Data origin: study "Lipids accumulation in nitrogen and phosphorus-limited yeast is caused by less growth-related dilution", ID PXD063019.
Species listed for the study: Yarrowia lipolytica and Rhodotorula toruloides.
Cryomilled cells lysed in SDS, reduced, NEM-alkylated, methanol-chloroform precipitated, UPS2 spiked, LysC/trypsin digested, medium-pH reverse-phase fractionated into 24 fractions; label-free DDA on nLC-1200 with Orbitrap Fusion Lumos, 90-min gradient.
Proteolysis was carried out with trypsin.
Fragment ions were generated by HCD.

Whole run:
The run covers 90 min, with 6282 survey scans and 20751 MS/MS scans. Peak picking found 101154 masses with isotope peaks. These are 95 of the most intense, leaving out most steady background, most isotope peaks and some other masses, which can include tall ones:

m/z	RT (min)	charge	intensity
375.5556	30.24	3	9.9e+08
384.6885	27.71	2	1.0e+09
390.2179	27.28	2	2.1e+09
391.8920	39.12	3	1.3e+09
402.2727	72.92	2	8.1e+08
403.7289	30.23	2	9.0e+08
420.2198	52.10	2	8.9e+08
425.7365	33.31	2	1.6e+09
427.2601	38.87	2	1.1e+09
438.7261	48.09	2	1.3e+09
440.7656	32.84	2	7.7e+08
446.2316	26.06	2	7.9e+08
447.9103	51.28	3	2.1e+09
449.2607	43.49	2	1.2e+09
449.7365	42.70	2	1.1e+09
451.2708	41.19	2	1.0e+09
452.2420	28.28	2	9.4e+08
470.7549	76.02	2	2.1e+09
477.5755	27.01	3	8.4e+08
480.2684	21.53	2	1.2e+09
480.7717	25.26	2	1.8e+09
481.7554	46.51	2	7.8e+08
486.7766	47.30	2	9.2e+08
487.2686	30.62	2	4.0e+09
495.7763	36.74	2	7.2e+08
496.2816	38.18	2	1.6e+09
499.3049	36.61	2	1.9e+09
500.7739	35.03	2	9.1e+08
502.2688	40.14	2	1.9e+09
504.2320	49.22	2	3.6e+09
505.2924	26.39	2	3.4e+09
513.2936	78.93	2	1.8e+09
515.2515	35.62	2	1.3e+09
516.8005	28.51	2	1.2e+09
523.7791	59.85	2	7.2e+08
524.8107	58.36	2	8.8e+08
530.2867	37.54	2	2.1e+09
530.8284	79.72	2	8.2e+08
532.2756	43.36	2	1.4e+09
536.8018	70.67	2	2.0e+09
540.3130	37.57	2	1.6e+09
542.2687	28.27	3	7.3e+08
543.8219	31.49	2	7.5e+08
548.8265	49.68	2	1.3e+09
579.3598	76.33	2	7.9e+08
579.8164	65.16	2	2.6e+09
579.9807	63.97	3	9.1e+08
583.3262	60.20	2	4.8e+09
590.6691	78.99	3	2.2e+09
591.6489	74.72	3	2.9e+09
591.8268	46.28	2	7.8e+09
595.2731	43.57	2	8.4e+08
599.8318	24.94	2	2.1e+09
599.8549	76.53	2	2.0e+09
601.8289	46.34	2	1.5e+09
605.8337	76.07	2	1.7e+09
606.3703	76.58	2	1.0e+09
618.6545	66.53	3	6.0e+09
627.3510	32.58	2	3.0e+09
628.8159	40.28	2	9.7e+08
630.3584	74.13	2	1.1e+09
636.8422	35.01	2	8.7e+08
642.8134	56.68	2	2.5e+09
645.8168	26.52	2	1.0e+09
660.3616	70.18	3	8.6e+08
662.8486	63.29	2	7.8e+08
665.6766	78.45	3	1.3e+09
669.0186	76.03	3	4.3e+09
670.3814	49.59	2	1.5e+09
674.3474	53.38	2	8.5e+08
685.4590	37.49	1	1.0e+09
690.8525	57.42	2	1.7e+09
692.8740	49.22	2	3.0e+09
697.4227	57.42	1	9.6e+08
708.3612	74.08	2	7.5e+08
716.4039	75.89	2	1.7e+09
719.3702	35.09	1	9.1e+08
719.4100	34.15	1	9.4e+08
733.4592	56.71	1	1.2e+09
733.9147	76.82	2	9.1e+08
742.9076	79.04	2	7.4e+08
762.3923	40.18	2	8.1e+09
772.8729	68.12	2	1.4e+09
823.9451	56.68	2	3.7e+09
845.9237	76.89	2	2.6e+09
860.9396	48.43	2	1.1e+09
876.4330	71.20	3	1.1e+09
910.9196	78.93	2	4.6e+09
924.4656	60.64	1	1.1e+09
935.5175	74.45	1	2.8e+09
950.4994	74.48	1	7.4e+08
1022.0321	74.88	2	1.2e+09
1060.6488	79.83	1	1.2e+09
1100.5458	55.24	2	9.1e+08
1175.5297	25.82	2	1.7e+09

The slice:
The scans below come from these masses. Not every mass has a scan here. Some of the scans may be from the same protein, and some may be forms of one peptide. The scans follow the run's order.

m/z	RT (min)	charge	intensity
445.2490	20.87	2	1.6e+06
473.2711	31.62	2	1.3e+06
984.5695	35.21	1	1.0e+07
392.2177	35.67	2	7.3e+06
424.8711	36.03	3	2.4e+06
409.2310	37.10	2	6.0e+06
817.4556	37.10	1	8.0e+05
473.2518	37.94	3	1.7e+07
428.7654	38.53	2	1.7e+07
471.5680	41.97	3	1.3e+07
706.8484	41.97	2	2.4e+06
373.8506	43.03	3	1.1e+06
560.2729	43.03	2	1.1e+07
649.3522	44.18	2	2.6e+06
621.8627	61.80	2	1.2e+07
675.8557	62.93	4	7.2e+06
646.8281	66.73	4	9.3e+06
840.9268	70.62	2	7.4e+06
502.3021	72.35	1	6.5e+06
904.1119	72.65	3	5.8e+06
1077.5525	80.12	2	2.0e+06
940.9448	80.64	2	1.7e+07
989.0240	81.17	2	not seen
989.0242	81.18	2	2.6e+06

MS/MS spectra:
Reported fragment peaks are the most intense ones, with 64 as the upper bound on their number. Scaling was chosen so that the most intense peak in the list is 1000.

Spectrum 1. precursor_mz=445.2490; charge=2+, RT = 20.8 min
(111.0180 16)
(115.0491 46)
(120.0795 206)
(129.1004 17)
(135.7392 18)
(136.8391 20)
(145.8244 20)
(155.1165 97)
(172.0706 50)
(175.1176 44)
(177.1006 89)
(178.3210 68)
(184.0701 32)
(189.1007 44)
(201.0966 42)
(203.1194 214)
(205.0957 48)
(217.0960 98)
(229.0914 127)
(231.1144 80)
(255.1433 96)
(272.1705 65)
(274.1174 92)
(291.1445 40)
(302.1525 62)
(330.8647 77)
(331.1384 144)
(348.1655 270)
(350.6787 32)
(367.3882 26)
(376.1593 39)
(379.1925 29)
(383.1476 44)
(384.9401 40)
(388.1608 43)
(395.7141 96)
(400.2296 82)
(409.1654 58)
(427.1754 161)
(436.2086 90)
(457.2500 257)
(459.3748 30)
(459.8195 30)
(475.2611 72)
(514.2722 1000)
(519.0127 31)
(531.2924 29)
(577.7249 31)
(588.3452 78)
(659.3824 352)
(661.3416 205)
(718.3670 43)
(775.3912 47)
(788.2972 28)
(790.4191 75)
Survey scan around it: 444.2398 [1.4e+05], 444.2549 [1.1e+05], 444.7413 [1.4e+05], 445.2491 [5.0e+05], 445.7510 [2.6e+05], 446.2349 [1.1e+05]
Top hit: VMALGDRK
Conf.: low, 55%
From: Peptide hydrolase (FGENESH: predicted gene_2.477, A0A0K3C9W7), if the peptide is right
Fragment annotation: 475.2611 y4+; 588.3452 y5+; 659.3824 y6+; 790.4191 y7+; 395.7141 y7++; 231.1144 b2+; 302.1525 b3+; 129.1004 y1-H2O+; 400.2296 y3-H2O+; 457.2500 y4-H2O+; 203.1194 a2+

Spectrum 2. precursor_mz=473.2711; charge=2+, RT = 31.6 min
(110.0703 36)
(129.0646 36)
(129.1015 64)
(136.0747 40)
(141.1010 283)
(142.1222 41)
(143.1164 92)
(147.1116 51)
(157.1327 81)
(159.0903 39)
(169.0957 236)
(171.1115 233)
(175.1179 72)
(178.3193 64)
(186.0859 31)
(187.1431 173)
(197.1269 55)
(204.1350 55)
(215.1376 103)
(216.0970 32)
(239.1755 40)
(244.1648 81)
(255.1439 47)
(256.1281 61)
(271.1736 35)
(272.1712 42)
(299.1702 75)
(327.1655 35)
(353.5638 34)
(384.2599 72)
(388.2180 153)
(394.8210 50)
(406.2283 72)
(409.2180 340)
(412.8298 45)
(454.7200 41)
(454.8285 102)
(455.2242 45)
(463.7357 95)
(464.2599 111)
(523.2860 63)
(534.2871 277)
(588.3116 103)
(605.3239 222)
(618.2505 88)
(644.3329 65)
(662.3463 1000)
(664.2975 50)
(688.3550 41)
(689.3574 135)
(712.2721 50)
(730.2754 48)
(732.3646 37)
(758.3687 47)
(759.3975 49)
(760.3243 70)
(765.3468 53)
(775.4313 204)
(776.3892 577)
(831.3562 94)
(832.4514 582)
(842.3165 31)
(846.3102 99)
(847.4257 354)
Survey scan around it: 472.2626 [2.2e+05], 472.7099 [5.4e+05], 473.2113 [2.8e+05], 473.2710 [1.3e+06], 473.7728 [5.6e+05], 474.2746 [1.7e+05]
Top hit: LGLGAGATTGK
Conf.: high, 99%
From: RHTO0S04e02146g1_1 (RHTO0S_04e02146g, A0A061ANM3)
Fragment annotation: 147.1116 y1+; 204.1350 y2+; 406.2283 y4+; 534.2871 y6+; 605.3239 y7+; 662.3463 y8+; 775.4313 y9+; 388.2180 y9++; 832.4514 y10+; 171.1115 b2+; 129.1015 y1-H2O+; 644.3329 y8-H2O+; 143.1164 a2+; 129.0646 internal-GA; 186.0859 internal-GAG; 299.1702 internal-GLGA

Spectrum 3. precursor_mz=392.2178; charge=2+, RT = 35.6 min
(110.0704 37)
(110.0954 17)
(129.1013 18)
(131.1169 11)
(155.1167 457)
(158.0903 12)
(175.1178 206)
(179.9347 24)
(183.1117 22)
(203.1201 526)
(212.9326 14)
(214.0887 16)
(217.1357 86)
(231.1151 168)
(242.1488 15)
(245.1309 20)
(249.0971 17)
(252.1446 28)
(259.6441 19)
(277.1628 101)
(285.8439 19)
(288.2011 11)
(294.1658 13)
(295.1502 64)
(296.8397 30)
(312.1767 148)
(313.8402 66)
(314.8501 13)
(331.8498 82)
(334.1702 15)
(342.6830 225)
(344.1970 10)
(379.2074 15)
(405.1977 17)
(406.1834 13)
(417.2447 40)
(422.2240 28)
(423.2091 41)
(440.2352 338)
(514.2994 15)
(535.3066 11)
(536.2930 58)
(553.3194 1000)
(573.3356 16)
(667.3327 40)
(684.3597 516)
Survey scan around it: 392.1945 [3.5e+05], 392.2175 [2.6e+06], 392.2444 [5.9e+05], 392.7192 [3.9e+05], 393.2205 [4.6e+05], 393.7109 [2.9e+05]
Top hit: VMLAGHR
Conf.: medium, 70%
Other possibilities: VMALGHR (very low, 5%)
The order of two neighbouring residues is in doubt.
Fragment annotation under the best match: 175.1178 y1+; 312.1767 y2+; 440.2352 y4+; 553.3194 y5+; 277.1628 y5++; 684.3597 y6+; 342.6830 y6++; 231.1151 b2+; 344.1970 b3+; 158.0903 y1-NH3+; 294.1658 y2-H2O+; 295.1502 y2-NH3+; 422.2240 y4-H2O+; 423.2091 y4-NH3+; 536.2930 y5-NH3+; 667.3327 y6-NH3+; 334.1702 y6-NH3++; 203.1201 a2+; 217.1357 internal-ML-CO; 242.1488 internal-LAG; 245.1309 internal-ML; 379.2074 internal-LAGH; 110.0704 immonium H

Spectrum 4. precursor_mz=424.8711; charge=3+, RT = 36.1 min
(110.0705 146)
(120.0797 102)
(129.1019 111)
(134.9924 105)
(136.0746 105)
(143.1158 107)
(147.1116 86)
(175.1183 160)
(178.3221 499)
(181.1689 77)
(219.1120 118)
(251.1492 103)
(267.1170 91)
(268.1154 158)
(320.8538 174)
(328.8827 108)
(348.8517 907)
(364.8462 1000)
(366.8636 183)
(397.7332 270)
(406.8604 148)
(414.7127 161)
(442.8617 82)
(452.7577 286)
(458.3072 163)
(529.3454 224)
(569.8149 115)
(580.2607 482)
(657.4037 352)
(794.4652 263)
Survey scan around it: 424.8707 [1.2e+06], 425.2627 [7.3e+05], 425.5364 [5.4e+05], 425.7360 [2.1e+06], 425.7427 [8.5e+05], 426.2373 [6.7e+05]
Top hit: unknown

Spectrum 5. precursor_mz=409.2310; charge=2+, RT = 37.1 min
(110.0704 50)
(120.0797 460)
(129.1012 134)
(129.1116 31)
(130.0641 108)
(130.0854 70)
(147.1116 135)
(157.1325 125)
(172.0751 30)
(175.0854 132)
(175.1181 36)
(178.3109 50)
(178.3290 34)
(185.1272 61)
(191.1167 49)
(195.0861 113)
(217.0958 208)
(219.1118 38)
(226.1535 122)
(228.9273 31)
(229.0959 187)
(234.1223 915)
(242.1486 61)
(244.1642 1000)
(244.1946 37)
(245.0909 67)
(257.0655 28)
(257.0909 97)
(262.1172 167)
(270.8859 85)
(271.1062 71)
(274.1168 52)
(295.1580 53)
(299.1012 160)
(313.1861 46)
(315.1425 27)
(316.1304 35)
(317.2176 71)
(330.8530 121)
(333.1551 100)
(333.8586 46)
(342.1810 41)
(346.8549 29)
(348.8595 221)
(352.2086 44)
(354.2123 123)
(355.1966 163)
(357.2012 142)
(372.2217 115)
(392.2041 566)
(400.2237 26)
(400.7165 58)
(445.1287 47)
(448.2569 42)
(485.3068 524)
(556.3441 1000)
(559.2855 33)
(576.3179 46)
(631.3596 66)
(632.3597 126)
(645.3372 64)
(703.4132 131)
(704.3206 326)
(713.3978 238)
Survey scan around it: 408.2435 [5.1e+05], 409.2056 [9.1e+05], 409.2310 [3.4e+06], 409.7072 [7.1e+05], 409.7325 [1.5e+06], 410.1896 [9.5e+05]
Top hit: NFALQPK
Conf.: high, 99%
From: RHTO0S04e02146g1_1 (RHTO0S_04e02146g, A0A061ANM3)
Fragment annotation: 147.1116 y1+; 244.1642 y2+; 372.2217 y3+; 485.3068 y4+; 556.3441 y5+; 703.4132 y6+; 352.2086 y6++; 262.1172 b2+; 333.1551 b3+; 129.1012 y1-H2O+; 130.0854 y1-NH3+; 226.1535 y2-H2O+; 354.2123 y3-H2O+; 355.1966 y3-NH3+; 245.0909 b2-NH3+; 315.1425 b3-H2O+; 316.1304 b3-NH3+; 234.1223 a2+; 400.2237 precursor-H2O++; 400.7165 precursor-NH3++; 157.1325 internal-AL-CO; 185.1272 internal-AL; 191.1167 internal-FA-CO; 219.1118 internal-FA; 242.1486 internal-LQ; 313.1861 internal-ALQ; 120.0797 immonium F

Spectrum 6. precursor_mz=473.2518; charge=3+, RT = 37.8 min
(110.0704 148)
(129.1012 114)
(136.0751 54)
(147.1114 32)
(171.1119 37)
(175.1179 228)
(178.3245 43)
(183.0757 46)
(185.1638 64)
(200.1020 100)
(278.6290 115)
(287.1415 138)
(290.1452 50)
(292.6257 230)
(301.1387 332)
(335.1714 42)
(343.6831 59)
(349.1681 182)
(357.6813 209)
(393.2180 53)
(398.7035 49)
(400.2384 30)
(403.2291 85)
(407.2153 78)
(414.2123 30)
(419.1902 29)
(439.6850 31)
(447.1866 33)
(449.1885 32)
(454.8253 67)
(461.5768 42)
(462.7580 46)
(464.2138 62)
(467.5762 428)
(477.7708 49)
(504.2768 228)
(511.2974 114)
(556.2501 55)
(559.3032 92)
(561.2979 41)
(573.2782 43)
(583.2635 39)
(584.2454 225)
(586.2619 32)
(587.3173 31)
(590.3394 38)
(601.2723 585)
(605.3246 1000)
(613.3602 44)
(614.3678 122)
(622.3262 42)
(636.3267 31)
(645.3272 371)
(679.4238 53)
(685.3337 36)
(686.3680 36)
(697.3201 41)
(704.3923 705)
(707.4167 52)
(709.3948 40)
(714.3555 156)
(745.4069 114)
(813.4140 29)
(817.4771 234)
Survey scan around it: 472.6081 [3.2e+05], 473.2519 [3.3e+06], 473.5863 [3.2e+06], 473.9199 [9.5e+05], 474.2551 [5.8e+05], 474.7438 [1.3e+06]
Top hit: KGDYHLVTTLDR
Conf.: high, 99%
From: RHTO0S04e02146g1_1 (RHTO0S_04e02146g, A0A061ANM3)
Fragment annotation: 175.1179 y1+; 290.1452 y2+; 403.2291 y3+; 504.2768 y4+; 605.3246 y5+; 704.3923 y6+; 817.4771 y7+; 477.7708 y8++; 559.3032 y9++; 645.3272 y11++; 464.2138 b4+; 601.2723 b5+; 301.1387 b5++; 714.3555 b6+; 357.6813 b6++; 407.2153 b7++; 587.3173 y5-H2O+; 400.2384 y7-H2O++; 636.3267 y11-H2O++; 447.1866 b4-NH3+; 583.2635 b5-H2O+; 584.2454 b5-NH3+; 292.6257 b5-NH3++; 349.1681 b6-NH3++; 398.7035 b7-NH3++; 573.2782 a5+; 467.5762 precursor-NH3+++; 414.2123 internal-YHL; 110.0704 immonium H; 136.0751 immonium Y

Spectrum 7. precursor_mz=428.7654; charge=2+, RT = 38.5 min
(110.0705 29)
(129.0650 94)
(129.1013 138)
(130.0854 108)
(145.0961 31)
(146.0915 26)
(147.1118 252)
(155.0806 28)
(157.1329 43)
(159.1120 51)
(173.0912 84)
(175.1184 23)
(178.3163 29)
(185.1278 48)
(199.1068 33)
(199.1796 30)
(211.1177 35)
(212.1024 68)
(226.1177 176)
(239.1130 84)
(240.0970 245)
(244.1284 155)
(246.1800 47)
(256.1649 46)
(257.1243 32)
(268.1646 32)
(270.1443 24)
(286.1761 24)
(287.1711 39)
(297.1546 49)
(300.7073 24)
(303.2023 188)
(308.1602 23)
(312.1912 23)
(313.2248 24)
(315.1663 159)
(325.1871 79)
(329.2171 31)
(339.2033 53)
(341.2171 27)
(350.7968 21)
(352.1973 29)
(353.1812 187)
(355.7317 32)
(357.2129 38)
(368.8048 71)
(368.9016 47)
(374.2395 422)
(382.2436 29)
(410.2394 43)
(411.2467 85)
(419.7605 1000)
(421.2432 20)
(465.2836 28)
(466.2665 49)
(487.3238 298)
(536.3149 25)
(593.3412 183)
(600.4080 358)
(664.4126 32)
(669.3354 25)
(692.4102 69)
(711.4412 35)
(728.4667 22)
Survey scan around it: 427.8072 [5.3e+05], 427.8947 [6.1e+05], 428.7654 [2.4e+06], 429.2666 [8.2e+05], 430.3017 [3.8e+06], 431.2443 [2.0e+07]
Top hit: QQLLAGVK
Conf.: high, 99%
From: FGENESH: predicted gene_16.127 protein (FGENESH: predicted gene_16.127, A0A0K3CRV6)
Fragment annotation: 147.1118 y1+; 246.1800 y2+; 303.2023 y3+; 374.2395 y4+; 487.3238 y5+; 600.4080 y6+; 300.7073 y6++; 728.4667 y7+; 257.1243 b2+; 129.1013 y1-H2O+; 130.0854 y1-NH3+; 286.1761 y3-NH3+; 357.2129 y4-NH3+; 711.4412 y7-NH3+; 239.1130 b2-H2O+; 240.0970 b2-NH3+; 352.1973 b3-H2O+; 353.1812 b3-NH3+; 465.2836 b4-H2O+; 466.2665 b4-NH3+; 536.3149 b5-H2O+; 593.3412 b6-H2O+; 692.4102 b7-H2O+; 419.7605 precursor-H2O++; 129.0650 internal-AG; 157.1329 internal-LA-CO; 185.1278 internal-LA; 341.2171 internal-LAGV

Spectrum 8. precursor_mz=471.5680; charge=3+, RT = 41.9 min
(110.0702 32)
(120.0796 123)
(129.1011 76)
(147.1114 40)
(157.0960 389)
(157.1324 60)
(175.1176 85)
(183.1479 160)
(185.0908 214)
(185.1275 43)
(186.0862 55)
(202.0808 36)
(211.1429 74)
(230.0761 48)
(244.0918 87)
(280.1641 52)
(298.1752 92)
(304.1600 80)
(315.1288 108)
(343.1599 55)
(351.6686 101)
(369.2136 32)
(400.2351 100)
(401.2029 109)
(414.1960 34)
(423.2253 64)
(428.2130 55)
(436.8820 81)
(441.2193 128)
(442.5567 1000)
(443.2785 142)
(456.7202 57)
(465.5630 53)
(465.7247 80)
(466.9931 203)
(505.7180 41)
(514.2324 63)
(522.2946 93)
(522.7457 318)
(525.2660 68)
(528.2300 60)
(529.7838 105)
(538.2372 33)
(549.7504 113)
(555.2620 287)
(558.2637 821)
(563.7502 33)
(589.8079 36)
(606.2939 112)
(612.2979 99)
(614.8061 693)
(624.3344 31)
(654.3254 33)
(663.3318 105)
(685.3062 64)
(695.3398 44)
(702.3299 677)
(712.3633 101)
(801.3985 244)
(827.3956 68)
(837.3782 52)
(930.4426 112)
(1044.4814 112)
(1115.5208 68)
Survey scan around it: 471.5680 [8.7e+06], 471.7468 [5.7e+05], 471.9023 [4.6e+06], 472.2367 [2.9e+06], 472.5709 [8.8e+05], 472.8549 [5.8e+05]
Top hit: SPLANEVFNHER
Conf.: high, 99%
From: FGENESH: predicted gene_16.127 protein (FGENESH: predicted gene_16.127, A0A0K3CRV6)
Fragment annotation: 175.1176 y1+; 304.1600 y2+; 441.2193 y3+; 555.2620 y4+; 702.3299 y5+; 351.6686 y5++; 801.3985 y6+; 401.2029 y6++; 930.4426 y7+; 465.7247 y7++; 1044.4814 y8+; 522.7457 y8++; 1115.5208 y9+; 558.2637 y9++; 614.8061 y10++; 663.3318 y11++; 442.5567 y11+++; 185.0908 b2+; 298.1752 b3+; 369.2136 b4+; 612.2979 b6+; 538.2372 y4-NH3+; 685.3062 y5-NH3+; 456.7202 y7-H2O++; 514.2324 y8-NH3++; 549.7504 y9-NH3++; 606.2939 y10-NH3++; 654.3254 y11-H2O++; 280.1641 b3-H2O+; 157.0960 a2+; 465.5630 precursor-H2O+++; 157.1324 internal-LA-CO; 183.1479 internal-PL-CO; 185.1275 internal-LA; 186.0862 internal-AN; 211.1429 internal-PL; 244.0918 internal-NE; 315.1288 internal-ANE; 343.1599 internal-NEV; 414.1960 internal-ANEV; 428.2130 internal-LANE; 525.2660 internal-PLANE; 624.3344 internal-PLANEV; 110.0702 immonium H; 120.0796 immonium F

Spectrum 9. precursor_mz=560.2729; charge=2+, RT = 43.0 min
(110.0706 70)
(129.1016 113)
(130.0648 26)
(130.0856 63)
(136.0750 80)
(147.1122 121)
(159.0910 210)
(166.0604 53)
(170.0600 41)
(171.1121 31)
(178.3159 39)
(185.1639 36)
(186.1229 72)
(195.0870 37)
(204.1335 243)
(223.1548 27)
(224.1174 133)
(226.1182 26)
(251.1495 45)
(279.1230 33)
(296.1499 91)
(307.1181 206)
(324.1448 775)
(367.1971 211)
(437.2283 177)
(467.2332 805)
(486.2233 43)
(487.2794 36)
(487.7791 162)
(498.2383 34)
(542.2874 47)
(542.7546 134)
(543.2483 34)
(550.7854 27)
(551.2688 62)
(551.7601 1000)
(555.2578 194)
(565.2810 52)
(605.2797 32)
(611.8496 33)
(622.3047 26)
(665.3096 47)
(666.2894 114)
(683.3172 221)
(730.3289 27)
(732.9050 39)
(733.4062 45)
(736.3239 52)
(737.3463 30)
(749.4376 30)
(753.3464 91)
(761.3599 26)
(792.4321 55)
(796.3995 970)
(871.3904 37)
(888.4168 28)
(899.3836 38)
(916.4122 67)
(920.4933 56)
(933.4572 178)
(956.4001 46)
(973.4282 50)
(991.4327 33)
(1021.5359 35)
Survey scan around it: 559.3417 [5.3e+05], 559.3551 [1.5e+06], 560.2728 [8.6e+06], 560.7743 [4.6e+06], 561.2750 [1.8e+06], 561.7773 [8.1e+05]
Top hit: WHLQGMYGK
Conf.: high, 99%
From: Endoribonuclease YSH1 (FGENESH: predicted gene_6.457, A0A0K3CD56)
Fragment annotation: 147.1122 y1+; 204.1335 y2+; 367.1971 y3+; 498.2383 y4+; 555.2578 y5+; 683.3172 y6+; 796.3995 y7+; 933.4572 y8+; 467.2332 y8++; 324.1448 b2+; 437.2283 b3+; 565.2810 b4+; 622.3047 b5+; 753.3464 b6+; 916.4122 b7+; 973.4282 b8+; 129.1016 y1-H2O+; 130.0856 y1-NH3+; 186.1229 y2-H2O+; 666.2894 y6-NH3+; 605.2797 b5-NH3+; 736.3239 b6-NH3+; 899.3836 b7-NH3+; 956.4001 b8-NH3+; 296.1499 a2+; 888.4168 a7+; 551.2688 precursor-H2O++; 551.7601 precursor-NH3++; 223.1548 internal-HL-CO; 251.1495 internal-HL; 110.0706 immonium H; 136.0750 immonium Y; 159.0910 immonium W

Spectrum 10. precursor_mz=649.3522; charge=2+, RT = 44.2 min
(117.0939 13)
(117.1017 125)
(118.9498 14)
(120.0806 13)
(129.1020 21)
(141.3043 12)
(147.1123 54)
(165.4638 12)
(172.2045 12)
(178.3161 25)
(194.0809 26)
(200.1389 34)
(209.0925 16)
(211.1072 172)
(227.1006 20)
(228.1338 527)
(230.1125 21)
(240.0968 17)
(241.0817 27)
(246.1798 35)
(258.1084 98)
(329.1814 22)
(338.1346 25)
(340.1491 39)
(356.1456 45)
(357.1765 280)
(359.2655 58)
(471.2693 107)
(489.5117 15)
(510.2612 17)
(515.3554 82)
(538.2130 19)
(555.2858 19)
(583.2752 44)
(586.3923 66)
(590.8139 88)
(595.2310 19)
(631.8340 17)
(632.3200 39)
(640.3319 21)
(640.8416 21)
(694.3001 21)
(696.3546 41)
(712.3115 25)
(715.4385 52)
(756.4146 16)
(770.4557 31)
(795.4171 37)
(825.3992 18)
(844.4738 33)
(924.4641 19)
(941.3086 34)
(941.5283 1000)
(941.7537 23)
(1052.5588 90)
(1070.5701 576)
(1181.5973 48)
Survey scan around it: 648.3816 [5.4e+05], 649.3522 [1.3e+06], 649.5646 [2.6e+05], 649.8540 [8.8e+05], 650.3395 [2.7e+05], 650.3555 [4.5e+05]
Top hit: VQEPEEAGVLVK
Conf.: high, 99%
From: DNA mismatch repair protein PMS1 (FGENESH: predicted gene_1.412, A0A0K3CBN2)
Fragment annotation: 147.1123 y1+; 246.1798 y2+; 359.2655 y3+; 515.3554 y5+; 586.3923 y6+; 715.4385 y7+; 844.4738 y8+; 941.5283 y9+; 471.2693 y9++; 1070.5701 y10+; 228.1338 b2+; 357.1765 b3+; 583.2752 b5+; 712.3115 b6+; 129.1020 y1-H2O+; 1052.5588 y10-H2O+; 1181.5973 y11-NH3+; 590.8139 y11-H2O++; 211.1072 b2-NH3+; 340.1491 b3-NH3+; 694.3001 b6-H2O+; 200.1389 a2+; 329.1814 a3+; 640.8416 precursor-NH3++; 209.0925 internal-EP-H2O; 227.1006 internal-EP; 230.1125 internal-QE-CO; 240.0968 internal-QE-H2O; 258.1084 internal-QE; 338.1346 internal-EPE-H2O; 356.1456 internal-EPE

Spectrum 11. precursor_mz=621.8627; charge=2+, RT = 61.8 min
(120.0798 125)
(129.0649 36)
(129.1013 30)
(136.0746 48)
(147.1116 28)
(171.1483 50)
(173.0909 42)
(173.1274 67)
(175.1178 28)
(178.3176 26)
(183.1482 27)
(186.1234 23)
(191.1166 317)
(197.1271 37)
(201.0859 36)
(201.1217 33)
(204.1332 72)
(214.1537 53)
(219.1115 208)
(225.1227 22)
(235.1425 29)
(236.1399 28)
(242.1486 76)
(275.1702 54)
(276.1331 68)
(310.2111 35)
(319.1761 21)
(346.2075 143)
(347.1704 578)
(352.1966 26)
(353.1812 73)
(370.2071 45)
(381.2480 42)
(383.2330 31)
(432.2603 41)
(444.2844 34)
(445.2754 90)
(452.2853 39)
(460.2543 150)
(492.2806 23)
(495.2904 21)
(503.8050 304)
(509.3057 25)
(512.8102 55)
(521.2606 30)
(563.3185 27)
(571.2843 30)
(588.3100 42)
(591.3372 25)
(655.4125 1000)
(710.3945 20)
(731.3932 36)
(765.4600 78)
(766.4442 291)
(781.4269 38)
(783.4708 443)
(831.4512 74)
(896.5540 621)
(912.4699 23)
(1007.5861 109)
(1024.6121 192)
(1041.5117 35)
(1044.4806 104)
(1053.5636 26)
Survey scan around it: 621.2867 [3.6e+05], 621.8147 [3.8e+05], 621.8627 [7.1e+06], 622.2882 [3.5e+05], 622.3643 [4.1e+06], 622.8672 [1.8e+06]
Top hit: AFQIQPIVAAGK
Conf.: high, 99%
From: Tetratricopeptide repeat containing protein (AAT19DRAFT_8846, A0A2T0AID9)
Fragment annotation: 147.1116 y1+; 204.1332 y2+; 275.1702 y3+; 346.2075 y4+; 445.2754 y5+; 655.4125 y7+; 783.4708 y8+; 896.5540 y9+; 1024.6121 y10+; 512.8102 y10++; 219.1115 b2+; 347.1704 b3+; 460.2543 b4+; 588.3100 b5+; 129.1013 y1-H2O+; 186.1234 y2-H2O+; 766.4442 y8-NH3+; 1007.5861 y10-NH3+; 571.2843 b5-NH3+; 781.4269 b7-NH3+; 191.1166 a2+; 319.1761 a3+; 432.2603 a4+; 129.0649 internal-AG; 214.1537 internal-QI-CO; 242.1486 internal-QI; 276.1331 internal-FQ; 310.2111 internal-PIV; 370.2071 internal-QIQ; 381.2480 internal-PIVA; 452.2853 internal-IQPI; 509.3057 internal-PIVAAG; 120.0798 immonium F

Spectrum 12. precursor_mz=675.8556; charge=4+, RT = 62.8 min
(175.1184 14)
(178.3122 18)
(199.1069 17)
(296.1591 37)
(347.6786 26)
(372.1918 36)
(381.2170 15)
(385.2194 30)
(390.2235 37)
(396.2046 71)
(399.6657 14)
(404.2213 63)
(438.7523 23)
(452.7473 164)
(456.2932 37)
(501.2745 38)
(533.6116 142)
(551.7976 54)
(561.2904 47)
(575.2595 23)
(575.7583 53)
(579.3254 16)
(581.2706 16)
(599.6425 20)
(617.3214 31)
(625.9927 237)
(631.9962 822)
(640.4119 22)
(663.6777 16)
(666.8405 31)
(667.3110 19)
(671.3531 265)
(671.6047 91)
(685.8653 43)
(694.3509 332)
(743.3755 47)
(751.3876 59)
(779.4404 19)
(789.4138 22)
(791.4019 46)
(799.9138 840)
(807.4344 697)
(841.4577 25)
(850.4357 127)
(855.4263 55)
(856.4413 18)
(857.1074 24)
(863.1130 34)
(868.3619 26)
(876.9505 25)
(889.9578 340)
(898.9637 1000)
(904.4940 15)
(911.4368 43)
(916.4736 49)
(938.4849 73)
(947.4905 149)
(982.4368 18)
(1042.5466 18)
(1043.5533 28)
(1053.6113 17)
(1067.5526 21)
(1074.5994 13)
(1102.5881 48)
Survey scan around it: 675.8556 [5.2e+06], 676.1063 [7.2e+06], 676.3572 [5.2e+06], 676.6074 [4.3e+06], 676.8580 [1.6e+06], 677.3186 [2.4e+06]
Top hit: IDRPPDLPPTPMFRPNIPQNQTR
Conf.: high, 99%
From: BY PROTMAP: gi|472583548|gb|EMS21181.1| RNA splicing factor Pad-1 [Rhodosporidium toruloides NP11] gi|647396909|emb|CDR39598.1| RHTO0S04e06898g1_1 [Rhodosporidium toruloides] (FGENESH: predicted gene_1.278, A0A0K3C6Z3)
Fragment annotation: 175.1184 y1+; 404.2213 y3+; 743.3755 y6+; 372.1918 y6++; 1067.5526 y9+; 685.8653 y11++; 751.3876 y12++; 799.9138 y13++; 533.6116 y13+++; 850.4357 y14++; 898.9637 y15++; 599.6425 y15+++; 947.4905 y16++; 631.9962 y16+++; 863.1130 y22+++; 385.2194 b3+; 579.3254 b5+; 694.3509 b6+; 347.6786 b6++; 807.4344 b7+; 904.4940 b8+; 452.7473 b8++; 501.2745 b9++; 1102.5881 b10+; 551.7976 b10++; 791.4019 y13-NH3++; 889.9578 y15-H2O++; 938.4849 y16-H2O++; 779.4404 a7+; 1074.5994 a10+; 671.3531 precursor-H2O++++; 671.6047 precursor-NH3++++; 199.1069 internal-PT; 296.1591 internal-PPT
Looks chimeric with: HEAAEAMGAIGSEEALPALR, charge 3, m/z 675.00; its peaks: 456.2932 y4+; 640.4119 y6+; 868.3619 b9+; 1042.5466 y10+

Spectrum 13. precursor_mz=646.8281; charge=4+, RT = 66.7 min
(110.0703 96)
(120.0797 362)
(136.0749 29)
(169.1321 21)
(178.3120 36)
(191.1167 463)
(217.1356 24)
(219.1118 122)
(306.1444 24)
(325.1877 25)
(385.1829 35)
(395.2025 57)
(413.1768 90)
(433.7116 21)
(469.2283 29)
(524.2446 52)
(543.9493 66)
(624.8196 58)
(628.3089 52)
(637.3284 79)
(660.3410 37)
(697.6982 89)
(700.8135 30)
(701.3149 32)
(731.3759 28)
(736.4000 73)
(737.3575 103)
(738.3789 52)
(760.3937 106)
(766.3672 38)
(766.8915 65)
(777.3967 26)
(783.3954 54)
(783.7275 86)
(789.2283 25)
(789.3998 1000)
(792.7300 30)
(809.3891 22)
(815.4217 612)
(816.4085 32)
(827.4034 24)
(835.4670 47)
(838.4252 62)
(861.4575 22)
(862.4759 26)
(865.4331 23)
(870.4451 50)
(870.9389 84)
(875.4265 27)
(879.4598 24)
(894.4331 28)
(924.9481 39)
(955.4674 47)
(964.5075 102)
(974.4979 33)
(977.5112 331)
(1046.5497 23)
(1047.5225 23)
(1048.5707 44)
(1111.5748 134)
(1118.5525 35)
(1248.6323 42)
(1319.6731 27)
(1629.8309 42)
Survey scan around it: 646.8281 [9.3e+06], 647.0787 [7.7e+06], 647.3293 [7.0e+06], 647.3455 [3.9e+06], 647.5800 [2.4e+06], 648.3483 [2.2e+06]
Top hit: AFSSTHPVQPGGVAHFEVVLEGYR
Conf.: high, 99%
From: non-specific serine/threonine protein kinase (AAT19DRAFT_12662, A0A2T0AGX7)
Fragment annotation: 395.2025 y3+; 524.2446 y4+; 637.3284 y5+; 736.4000 y6+; 835.4670 y7+; 964.5075 y8+; 1111.5748 y9+; 1248.6323 y10+; 624.8196 y10++; 1319.6731 y11+; 660.3410 y11++; 738.3789 y13++; 766.8915 y14++; 1629.8309 y15+; 815.4217 y15++; 543.9493 y15+++; 879.4598 y16++; 977.5112 y18++; 697.6982 y19+++; 731.3759 y20+++; 760.3937 y21+++; 789.3998 y22+++; 838.4252 y23+++; 219.1118 b2+; 306.1444 b3+; 827.4034 b8+; 955.4674 b9+; 737.3575 b15++; 875.4265 b17++; 924.9481 b18++; 974.4979 b19++; 870.4451 y16-H2O++; 870.9389 y16-NH3++; 809.3891 b8-H2O+; 469.2283 b9-H2O++; 191.1167 a2+; 325.1877 internal-PVQ; 413.1768 internal-SSTH; 110.0703 immonium H; 120.0797 immonium F; 136.0749 immonium Y

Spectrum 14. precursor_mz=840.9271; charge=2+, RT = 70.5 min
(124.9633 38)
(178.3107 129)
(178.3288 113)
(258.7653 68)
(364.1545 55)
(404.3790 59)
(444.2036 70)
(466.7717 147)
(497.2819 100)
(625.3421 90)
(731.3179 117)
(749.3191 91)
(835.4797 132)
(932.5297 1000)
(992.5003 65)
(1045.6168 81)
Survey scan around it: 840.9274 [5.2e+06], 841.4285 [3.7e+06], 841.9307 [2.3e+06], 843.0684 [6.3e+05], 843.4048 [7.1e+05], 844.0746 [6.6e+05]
Top hit: WGGDGYLPPIGAPPGAR
Conf.: fairly high, 90%
From: Uncharacterized protein (AAT19DRAFT_10877, A0A2S9ZY88)
Fragment annotation: 497.2819 y5+; 625.3421 y7+; 835.4797 y9+; 932.5297 y10+; 466.7717 y10++; 1045.6168 y11+; 749.3191 b7+; 731.3179 b7-H2O+

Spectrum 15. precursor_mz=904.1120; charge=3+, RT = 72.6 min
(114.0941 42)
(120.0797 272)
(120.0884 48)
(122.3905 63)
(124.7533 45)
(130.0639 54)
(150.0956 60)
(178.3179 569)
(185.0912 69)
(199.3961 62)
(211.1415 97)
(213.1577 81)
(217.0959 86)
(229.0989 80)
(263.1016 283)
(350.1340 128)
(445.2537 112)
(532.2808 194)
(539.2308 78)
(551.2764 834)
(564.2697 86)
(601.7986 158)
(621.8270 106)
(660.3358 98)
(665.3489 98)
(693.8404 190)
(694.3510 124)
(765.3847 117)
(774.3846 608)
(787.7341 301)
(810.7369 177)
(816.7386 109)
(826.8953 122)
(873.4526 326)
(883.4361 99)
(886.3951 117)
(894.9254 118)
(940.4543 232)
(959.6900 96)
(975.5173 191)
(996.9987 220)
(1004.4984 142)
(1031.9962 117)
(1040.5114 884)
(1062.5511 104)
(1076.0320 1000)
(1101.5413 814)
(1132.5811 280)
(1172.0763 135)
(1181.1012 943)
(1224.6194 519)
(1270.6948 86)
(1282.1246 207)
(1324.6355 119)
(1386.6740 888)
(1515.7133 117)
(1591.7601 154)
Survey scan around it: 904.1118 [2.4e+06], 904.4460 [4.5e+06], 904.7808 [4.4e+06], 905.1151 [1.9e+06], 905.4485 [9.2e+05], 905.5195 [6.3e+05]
Top hit: FDSPLASLNLHEPSTPMVNQSAAQR
Conf.: high, 99%
From: FGENESH: predicted gene_16.127 protein (FGENESH: predicted gene_16.127, A0A0K3CRV6)
Fragment annotation: 445.2537 y4+; 532.2808 y5+; 660.3358 y6+; 774.3846 y7+; 873.4526 y8+; 1004.4984 y9+; 1101.5413 y10+; 551.2764 y10++; 601.7986 y11++; 1386.6740 y13+; 693.8404 y13++; 1515.7133 y14+; 826.8953 y15++; 883.4361 y16++; 940.4543 y17++; 996.9987 y18++; 1040.5114 y19++; 1076.0320 y20++; 1132.5811 y21++; 1181.1012 y22++; 787.7341 y22+++; 1224.6194 y23++; 1282.1246 y24++; 263.1016 b2+; 350.1340 b3+; 1324.6355 b12+; 1031.9962 y19-NH3++; 1591.7601 b15-H2O+; 185.0912 internal-SP; 211.1415 internal-PL; 229.0989 internal-PM; 120.0797 immonium F

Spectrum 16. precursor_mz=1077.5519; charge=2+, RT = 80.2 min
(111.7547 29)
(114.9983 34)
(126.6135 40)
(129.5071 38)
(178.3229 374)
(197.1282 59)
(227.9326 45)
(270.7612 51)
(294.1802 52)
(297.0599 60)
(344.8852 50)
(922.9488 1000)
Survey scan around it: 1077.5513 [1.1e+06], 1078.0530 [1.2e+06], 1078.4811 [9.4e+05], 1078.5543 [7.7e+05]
Top hit: VPLPPVESTYTSPYLDTFK
Conf.: low, 60%
From: Peptide hydrolase (FGENESH: predicted gene_2.477, A0A0K3C9W7), if the peptide is right
Fragment annotation: 294.1802 y2+; 922.9488 y16++; 197.1282 b2+

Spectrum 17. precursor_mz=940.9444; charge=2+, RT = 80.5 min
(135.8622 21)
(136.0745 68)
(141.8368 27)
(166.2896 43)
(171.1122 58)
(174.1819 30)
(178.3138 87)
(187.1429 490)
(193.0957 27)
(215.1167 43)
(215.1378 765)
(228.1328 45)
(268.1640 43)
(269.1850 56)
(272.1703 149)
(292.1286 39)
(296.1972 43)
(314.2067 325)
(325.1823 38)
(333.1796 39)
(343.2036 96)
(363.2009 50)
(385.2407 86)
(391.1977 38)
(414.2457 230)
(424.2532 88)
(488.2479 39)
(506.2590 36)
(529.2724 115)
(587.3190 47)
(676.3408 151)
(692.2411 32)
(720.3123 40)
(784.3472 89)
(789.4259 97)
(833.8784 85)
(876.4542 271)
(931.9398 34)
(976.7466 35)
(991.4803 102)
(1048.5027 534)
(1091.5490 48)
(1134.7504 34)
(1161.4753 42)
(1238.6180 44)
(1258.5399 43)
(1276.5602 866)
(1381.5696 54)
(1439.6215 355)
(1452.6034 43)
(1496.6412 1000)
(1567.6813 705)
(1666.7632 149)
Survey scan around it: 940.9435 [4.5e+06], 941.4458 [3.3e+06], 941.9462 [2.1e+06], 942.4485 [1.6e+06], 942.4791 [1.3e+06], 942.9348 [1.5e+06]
Top hit: TLVAGYC[+125.0477]GDSLFDAARP
Conf.: high, 99%
From: BY PROTMAP: gi|472583548|gb|EMS21181.1| RNA splicing factor Pad-1 [Rhodosporidium toruloides NP11] gi|647396909|emb|CDR39598.1| RHTO0S04e06898g1_1 [Rhodosporidium toruloides] (FGENESH: predicted gene_1.278, A0A0K3C6Z3)
Fragment annotation: 272.1703 y2+; 343.2036 y3+; 414.2457 y4+; 529.2724 y5+; 676.3408 y6+; 789.4259 y7+; 876.4542 y8+; 991.4803 y9+; 1048.5027 y10+; 1276.5602 y11+; 1439.6215 y12+; 720.3123 y12++; 1496.6412 y13+; 1567.6813 y14+; 784.3472 y14++; 1666.7632 y15+; 833.8784 y15++; 215.1378 b2+; 314.2067 b3+; 385.2407 b4+; 1258.5399 y11-H2O+; 296.1972 b3-H2O+; 424.2532 b5-H2O+; 587.3190 b6-H2O+; 187.1429 a2+; 931.9398 precursor-H2O++; 171.1122 internal-VA; 228.1328 internal-VAG; 292.1286 internal-AGY; 391.1977 internal-VAGY; 136.0745 immonium Y

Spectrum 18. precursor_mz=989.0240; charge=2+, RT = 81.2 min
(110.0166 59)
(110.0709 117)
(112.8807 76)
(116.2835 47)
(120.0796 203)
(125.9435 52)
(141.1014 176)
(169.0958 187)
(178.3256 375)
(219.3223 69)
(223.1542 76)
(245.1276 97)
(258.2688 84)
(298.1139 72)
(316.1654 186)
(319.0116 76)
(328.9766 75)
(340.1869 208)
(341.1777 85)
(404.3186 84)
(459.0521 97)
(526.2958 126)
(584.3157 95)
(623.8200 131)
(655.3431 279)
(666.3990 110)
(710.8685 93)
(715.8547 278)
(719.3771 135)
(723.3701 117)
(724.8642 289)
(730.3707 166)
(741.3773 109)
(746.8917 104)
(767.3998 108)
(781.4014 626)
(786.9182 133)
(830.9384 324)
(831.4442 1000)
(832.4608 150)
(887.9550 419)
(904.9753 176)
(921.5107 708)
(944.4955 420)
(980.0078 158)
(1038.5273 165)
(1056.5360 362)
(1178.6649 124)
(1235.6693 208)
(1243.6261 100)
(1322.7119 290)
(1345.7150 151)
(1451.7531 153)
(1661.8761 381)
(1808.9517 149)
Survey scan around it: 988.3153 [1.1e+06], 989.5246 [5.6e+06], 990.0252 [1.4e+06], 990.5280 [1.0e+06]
Top hit: APFPLESGGTVPASHLVNLA
Conf.: high, 99%
From: HIT-like domain-containing protein (AAT19DRAFT_10224, A0A2T0A033)
Fragment annotation: 666.3990 y6+; 921.5107 y9+; 1178.6649 y12+; 1235.6693 y13+; 1322.7119 y14+; 1451.7531 y15+; 1661.8761 y17+; 831.4442 y17++; 1808.9517 y18+; 904.9753 y18++; 169.0958 b2+; 316.1654 b3+; 526.2958 b5+; 655.3431 b6+; 1056.5360 b11+; 724.8642 b15++; 781.4014 b16++; 830.9384 b17++; 887.9550 b18++; 944.4955 b19++; 1038.5273 b11-H2O+; 715.8547 b15-H2O++; 141.1014 a2+; 980.0078 precursor-H2O++; 245.1276 internal-PF; 340.1869 internal-PLE; 110.0709 immonium H; 120.0796 immonium F

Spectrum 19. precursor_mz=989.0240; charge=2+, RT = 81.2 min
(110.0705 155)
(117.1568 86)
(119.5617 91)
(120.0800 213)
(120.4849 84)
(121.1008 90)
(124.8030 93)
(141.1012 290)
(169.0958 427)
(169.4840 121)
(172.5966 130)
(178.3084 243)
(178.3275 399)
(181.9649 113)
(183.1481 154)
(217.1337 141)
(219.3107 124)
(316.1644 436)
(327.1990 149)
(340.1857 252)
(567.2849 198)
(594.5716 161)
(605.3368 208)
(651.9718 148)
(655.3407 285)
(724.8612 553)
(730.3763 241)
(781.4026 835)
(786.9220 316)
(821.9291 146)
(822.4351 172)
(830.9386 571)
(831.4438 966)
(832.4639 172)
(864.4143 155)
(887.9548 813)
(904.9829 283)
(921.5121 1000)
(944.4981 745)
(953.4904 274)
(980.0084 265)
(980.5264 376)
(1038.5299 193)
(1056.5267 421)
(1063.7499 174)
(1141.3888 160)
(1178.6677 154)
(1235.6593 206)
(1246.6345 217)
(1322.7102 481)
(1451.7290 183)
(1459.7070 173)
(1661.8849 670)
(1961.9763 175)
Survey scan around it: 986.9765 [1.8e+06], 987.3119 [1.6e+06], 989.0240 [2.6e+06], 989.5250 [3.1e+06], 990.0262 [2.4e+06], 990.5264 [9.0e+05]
The same precursor as scan 18 and at about the same time. The peaks in common include scan 18's y9+, y12+, y13+, y14+, y15+, y17+, y17++ and y18++.
Top hit: APFPLESGGTVPASHLVNLA
Conf.: high, 99%
From: HIT-like domain-containing protein (AAT19DRAFT_10224, A0A2T0A033)
Fragment annotation: 921.5121 y9+; 1178.6677 y12+; 1235.6593 y13+; 1322.7102 y14+; 1451.7290 y15+; 1661.8849 y17+; 831.4438 y17++; 904.9829 y18++; 953.4904 y19++; 169.0958 b2+; 316.1644 b3+; 655.3407 b6+; 1056.5267 b11+; 724.8612 b15++; 781.4026 b16++; 830.9386 b17++; 887.9548 b18++; 944.4981 b19++; 822.4351 y17-H2O++; 1038.5299 b11-H2O+; 821.9291 b17-H2O++; 141.1012 a2+; 980.0084 precursor-H2O++; 980.5264 precursor-NH3++; 327.1990 internal-LVN; 340.1857 internal-PLE; 605.3368 internal-PASHLV; 110.0705 immonium H; 120.0800 immonium F

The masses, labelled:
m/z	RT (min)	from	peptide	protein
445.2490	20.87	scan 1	VMALGDRK (uncertain)	Peptide hydrolase (A0A0K3C9W7), if the peptide is right
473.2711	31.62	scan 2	LGLGAGATTGK	RHTO0S04e02146g1_1 (A0A061ANM3)
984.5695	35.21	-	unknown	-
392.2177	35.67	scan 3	VMLAGHR (uncertain)	-
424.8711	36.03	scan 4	unknown	-
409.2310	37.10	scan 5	NFALQPK	RHTO0S04e02146g1_1 (A0A061ANM3)
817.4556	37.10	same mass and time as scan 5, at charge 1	NFALQPK	RHTO0S04e02146g1_1 (A0A061ANM3)
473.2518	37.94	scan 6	KGDYHLVTTLDR	RHTO0S04e02146g1_1 (A0A061ANM3)
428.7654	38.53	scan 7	QQLLAGVK	FGENESH: predicted gene_16.127 protein (A0A0K3CRV6)
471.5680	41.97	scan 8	SPLANEVFNHER	FGENESH: predicted gene_16.127 protein (A0A0K3CRV6)
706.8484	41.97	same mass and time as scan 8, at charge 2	SPLANEVFNHER	FGENESH: predicted gene_16.127 protein (A0A0K3CRV6)
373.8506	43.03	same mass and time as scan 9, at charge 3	WHLQGMYGK	Endoribonuclease YSH1 (A0A0K3CD56)
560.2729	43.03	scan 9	WHLQGMYGK	Endoribonuclease YSH1 (A0A0K3CD56)
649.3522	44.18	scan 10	VQEPEEAGVLVK	DNA mismatch repair protein PMS1 (A0A0K3CBN2)
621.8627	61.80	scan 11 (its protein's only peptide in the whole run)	AFQIQPIVAAGK	Tetratricopeptide repeat containing protein (A0A2T0AID9) (rests on one peptide)
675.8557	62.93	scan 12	IDRPPDLPPTPMFRPNIPQNQTR	BY PROTMAP: gi|472583548|gb|EMS21181.1| RNA splicing factor Pad-1 [Rhodosporidium toruloides NP11] gi|647396909|emb|CDR39598.1| RHTO0S04e06898g1_1 [Rhodosporidium toruloides] (A0A0K3C6Z3)
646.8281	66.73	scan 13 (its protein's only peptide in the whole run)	AFSSTHPVQPGGVAHFEVVLEGYR	non-specific serine/threonine protein kinase (A0A2T0AGX7) (rests on one peptide)
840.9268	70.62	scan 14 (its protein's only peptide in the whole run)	WGGDGYLPPIGAPPGAR	Uncharacterized protein (A0A2S9ZY88) (rests on one peptide)
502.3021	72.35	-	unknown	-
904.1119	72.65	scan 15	FDSPLASLNLHEPSTPMVNQSAAQR	FGENESH: predicted gene_16.127 protein (A0A0K3CRV6)
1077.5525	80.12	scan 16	VPLPPVESTYTSPYLDTFK (uncertain)	Peptide hydrolase (A0A0K3C9W7), if the peptide is right
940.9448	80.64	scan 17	TLVAGYC[+125.0477]GDSLFDAARP	BY PROTMAP: gi|472583548|gb|EMS21181.1| RNA splicing factor Pad-1 [Rhodosporidium toruloides NP11] gi|647396909|emb|CDR39598.1| RHTO0S04e06898g1_1 [Rhodosporidium toruloides] (A0A0K3C6Z3)
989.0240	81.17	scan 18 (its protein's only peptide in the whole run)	APFPLESGGTVPASHLVNLA	HIT-like domain-containing protein (A0A2T0A033) (rests on one peptide)
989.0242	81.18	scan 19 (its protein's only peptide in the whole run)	APFPLESGGTVPASHLVNLA	HIT-like domain-containing protein (A0A2T0A033) (rests on one peptide)

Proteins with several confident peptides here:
- Scans 2, 5 and 6: 3 peptides of RHTO0S04e02146g1_1 (RHTO0S_04e02146g, A0A061ANM3). These scans cover residues 111-121, 263-274 and 321-327 of its 398 residues.
- Scans 7, 8 and 15: 3 peptides of FGENESH: predicted gene_16.127 protein (FGENESH: predicted gene_16.127, A0A0K3CRV6). These scans cover residues 340-364, 905-916 and 939-946 of its 1482 residues.
- Scans 12 and 17: 2 peptides of BY PROTMAP: gi|472583548|gb|EMS21181.1| RNA splicing factor Pad-1 [Rhodosporidium toruloides NP11] gi|647396909|emb|CDR39598.1| RHTO0S04e06898g1_1 [Rhodosporidium toruloides] (FGENESH: predicted gene_1.278, A0A0K3C6Z3). These scans cover residues 391-413 and 490-506 of its 506 residues.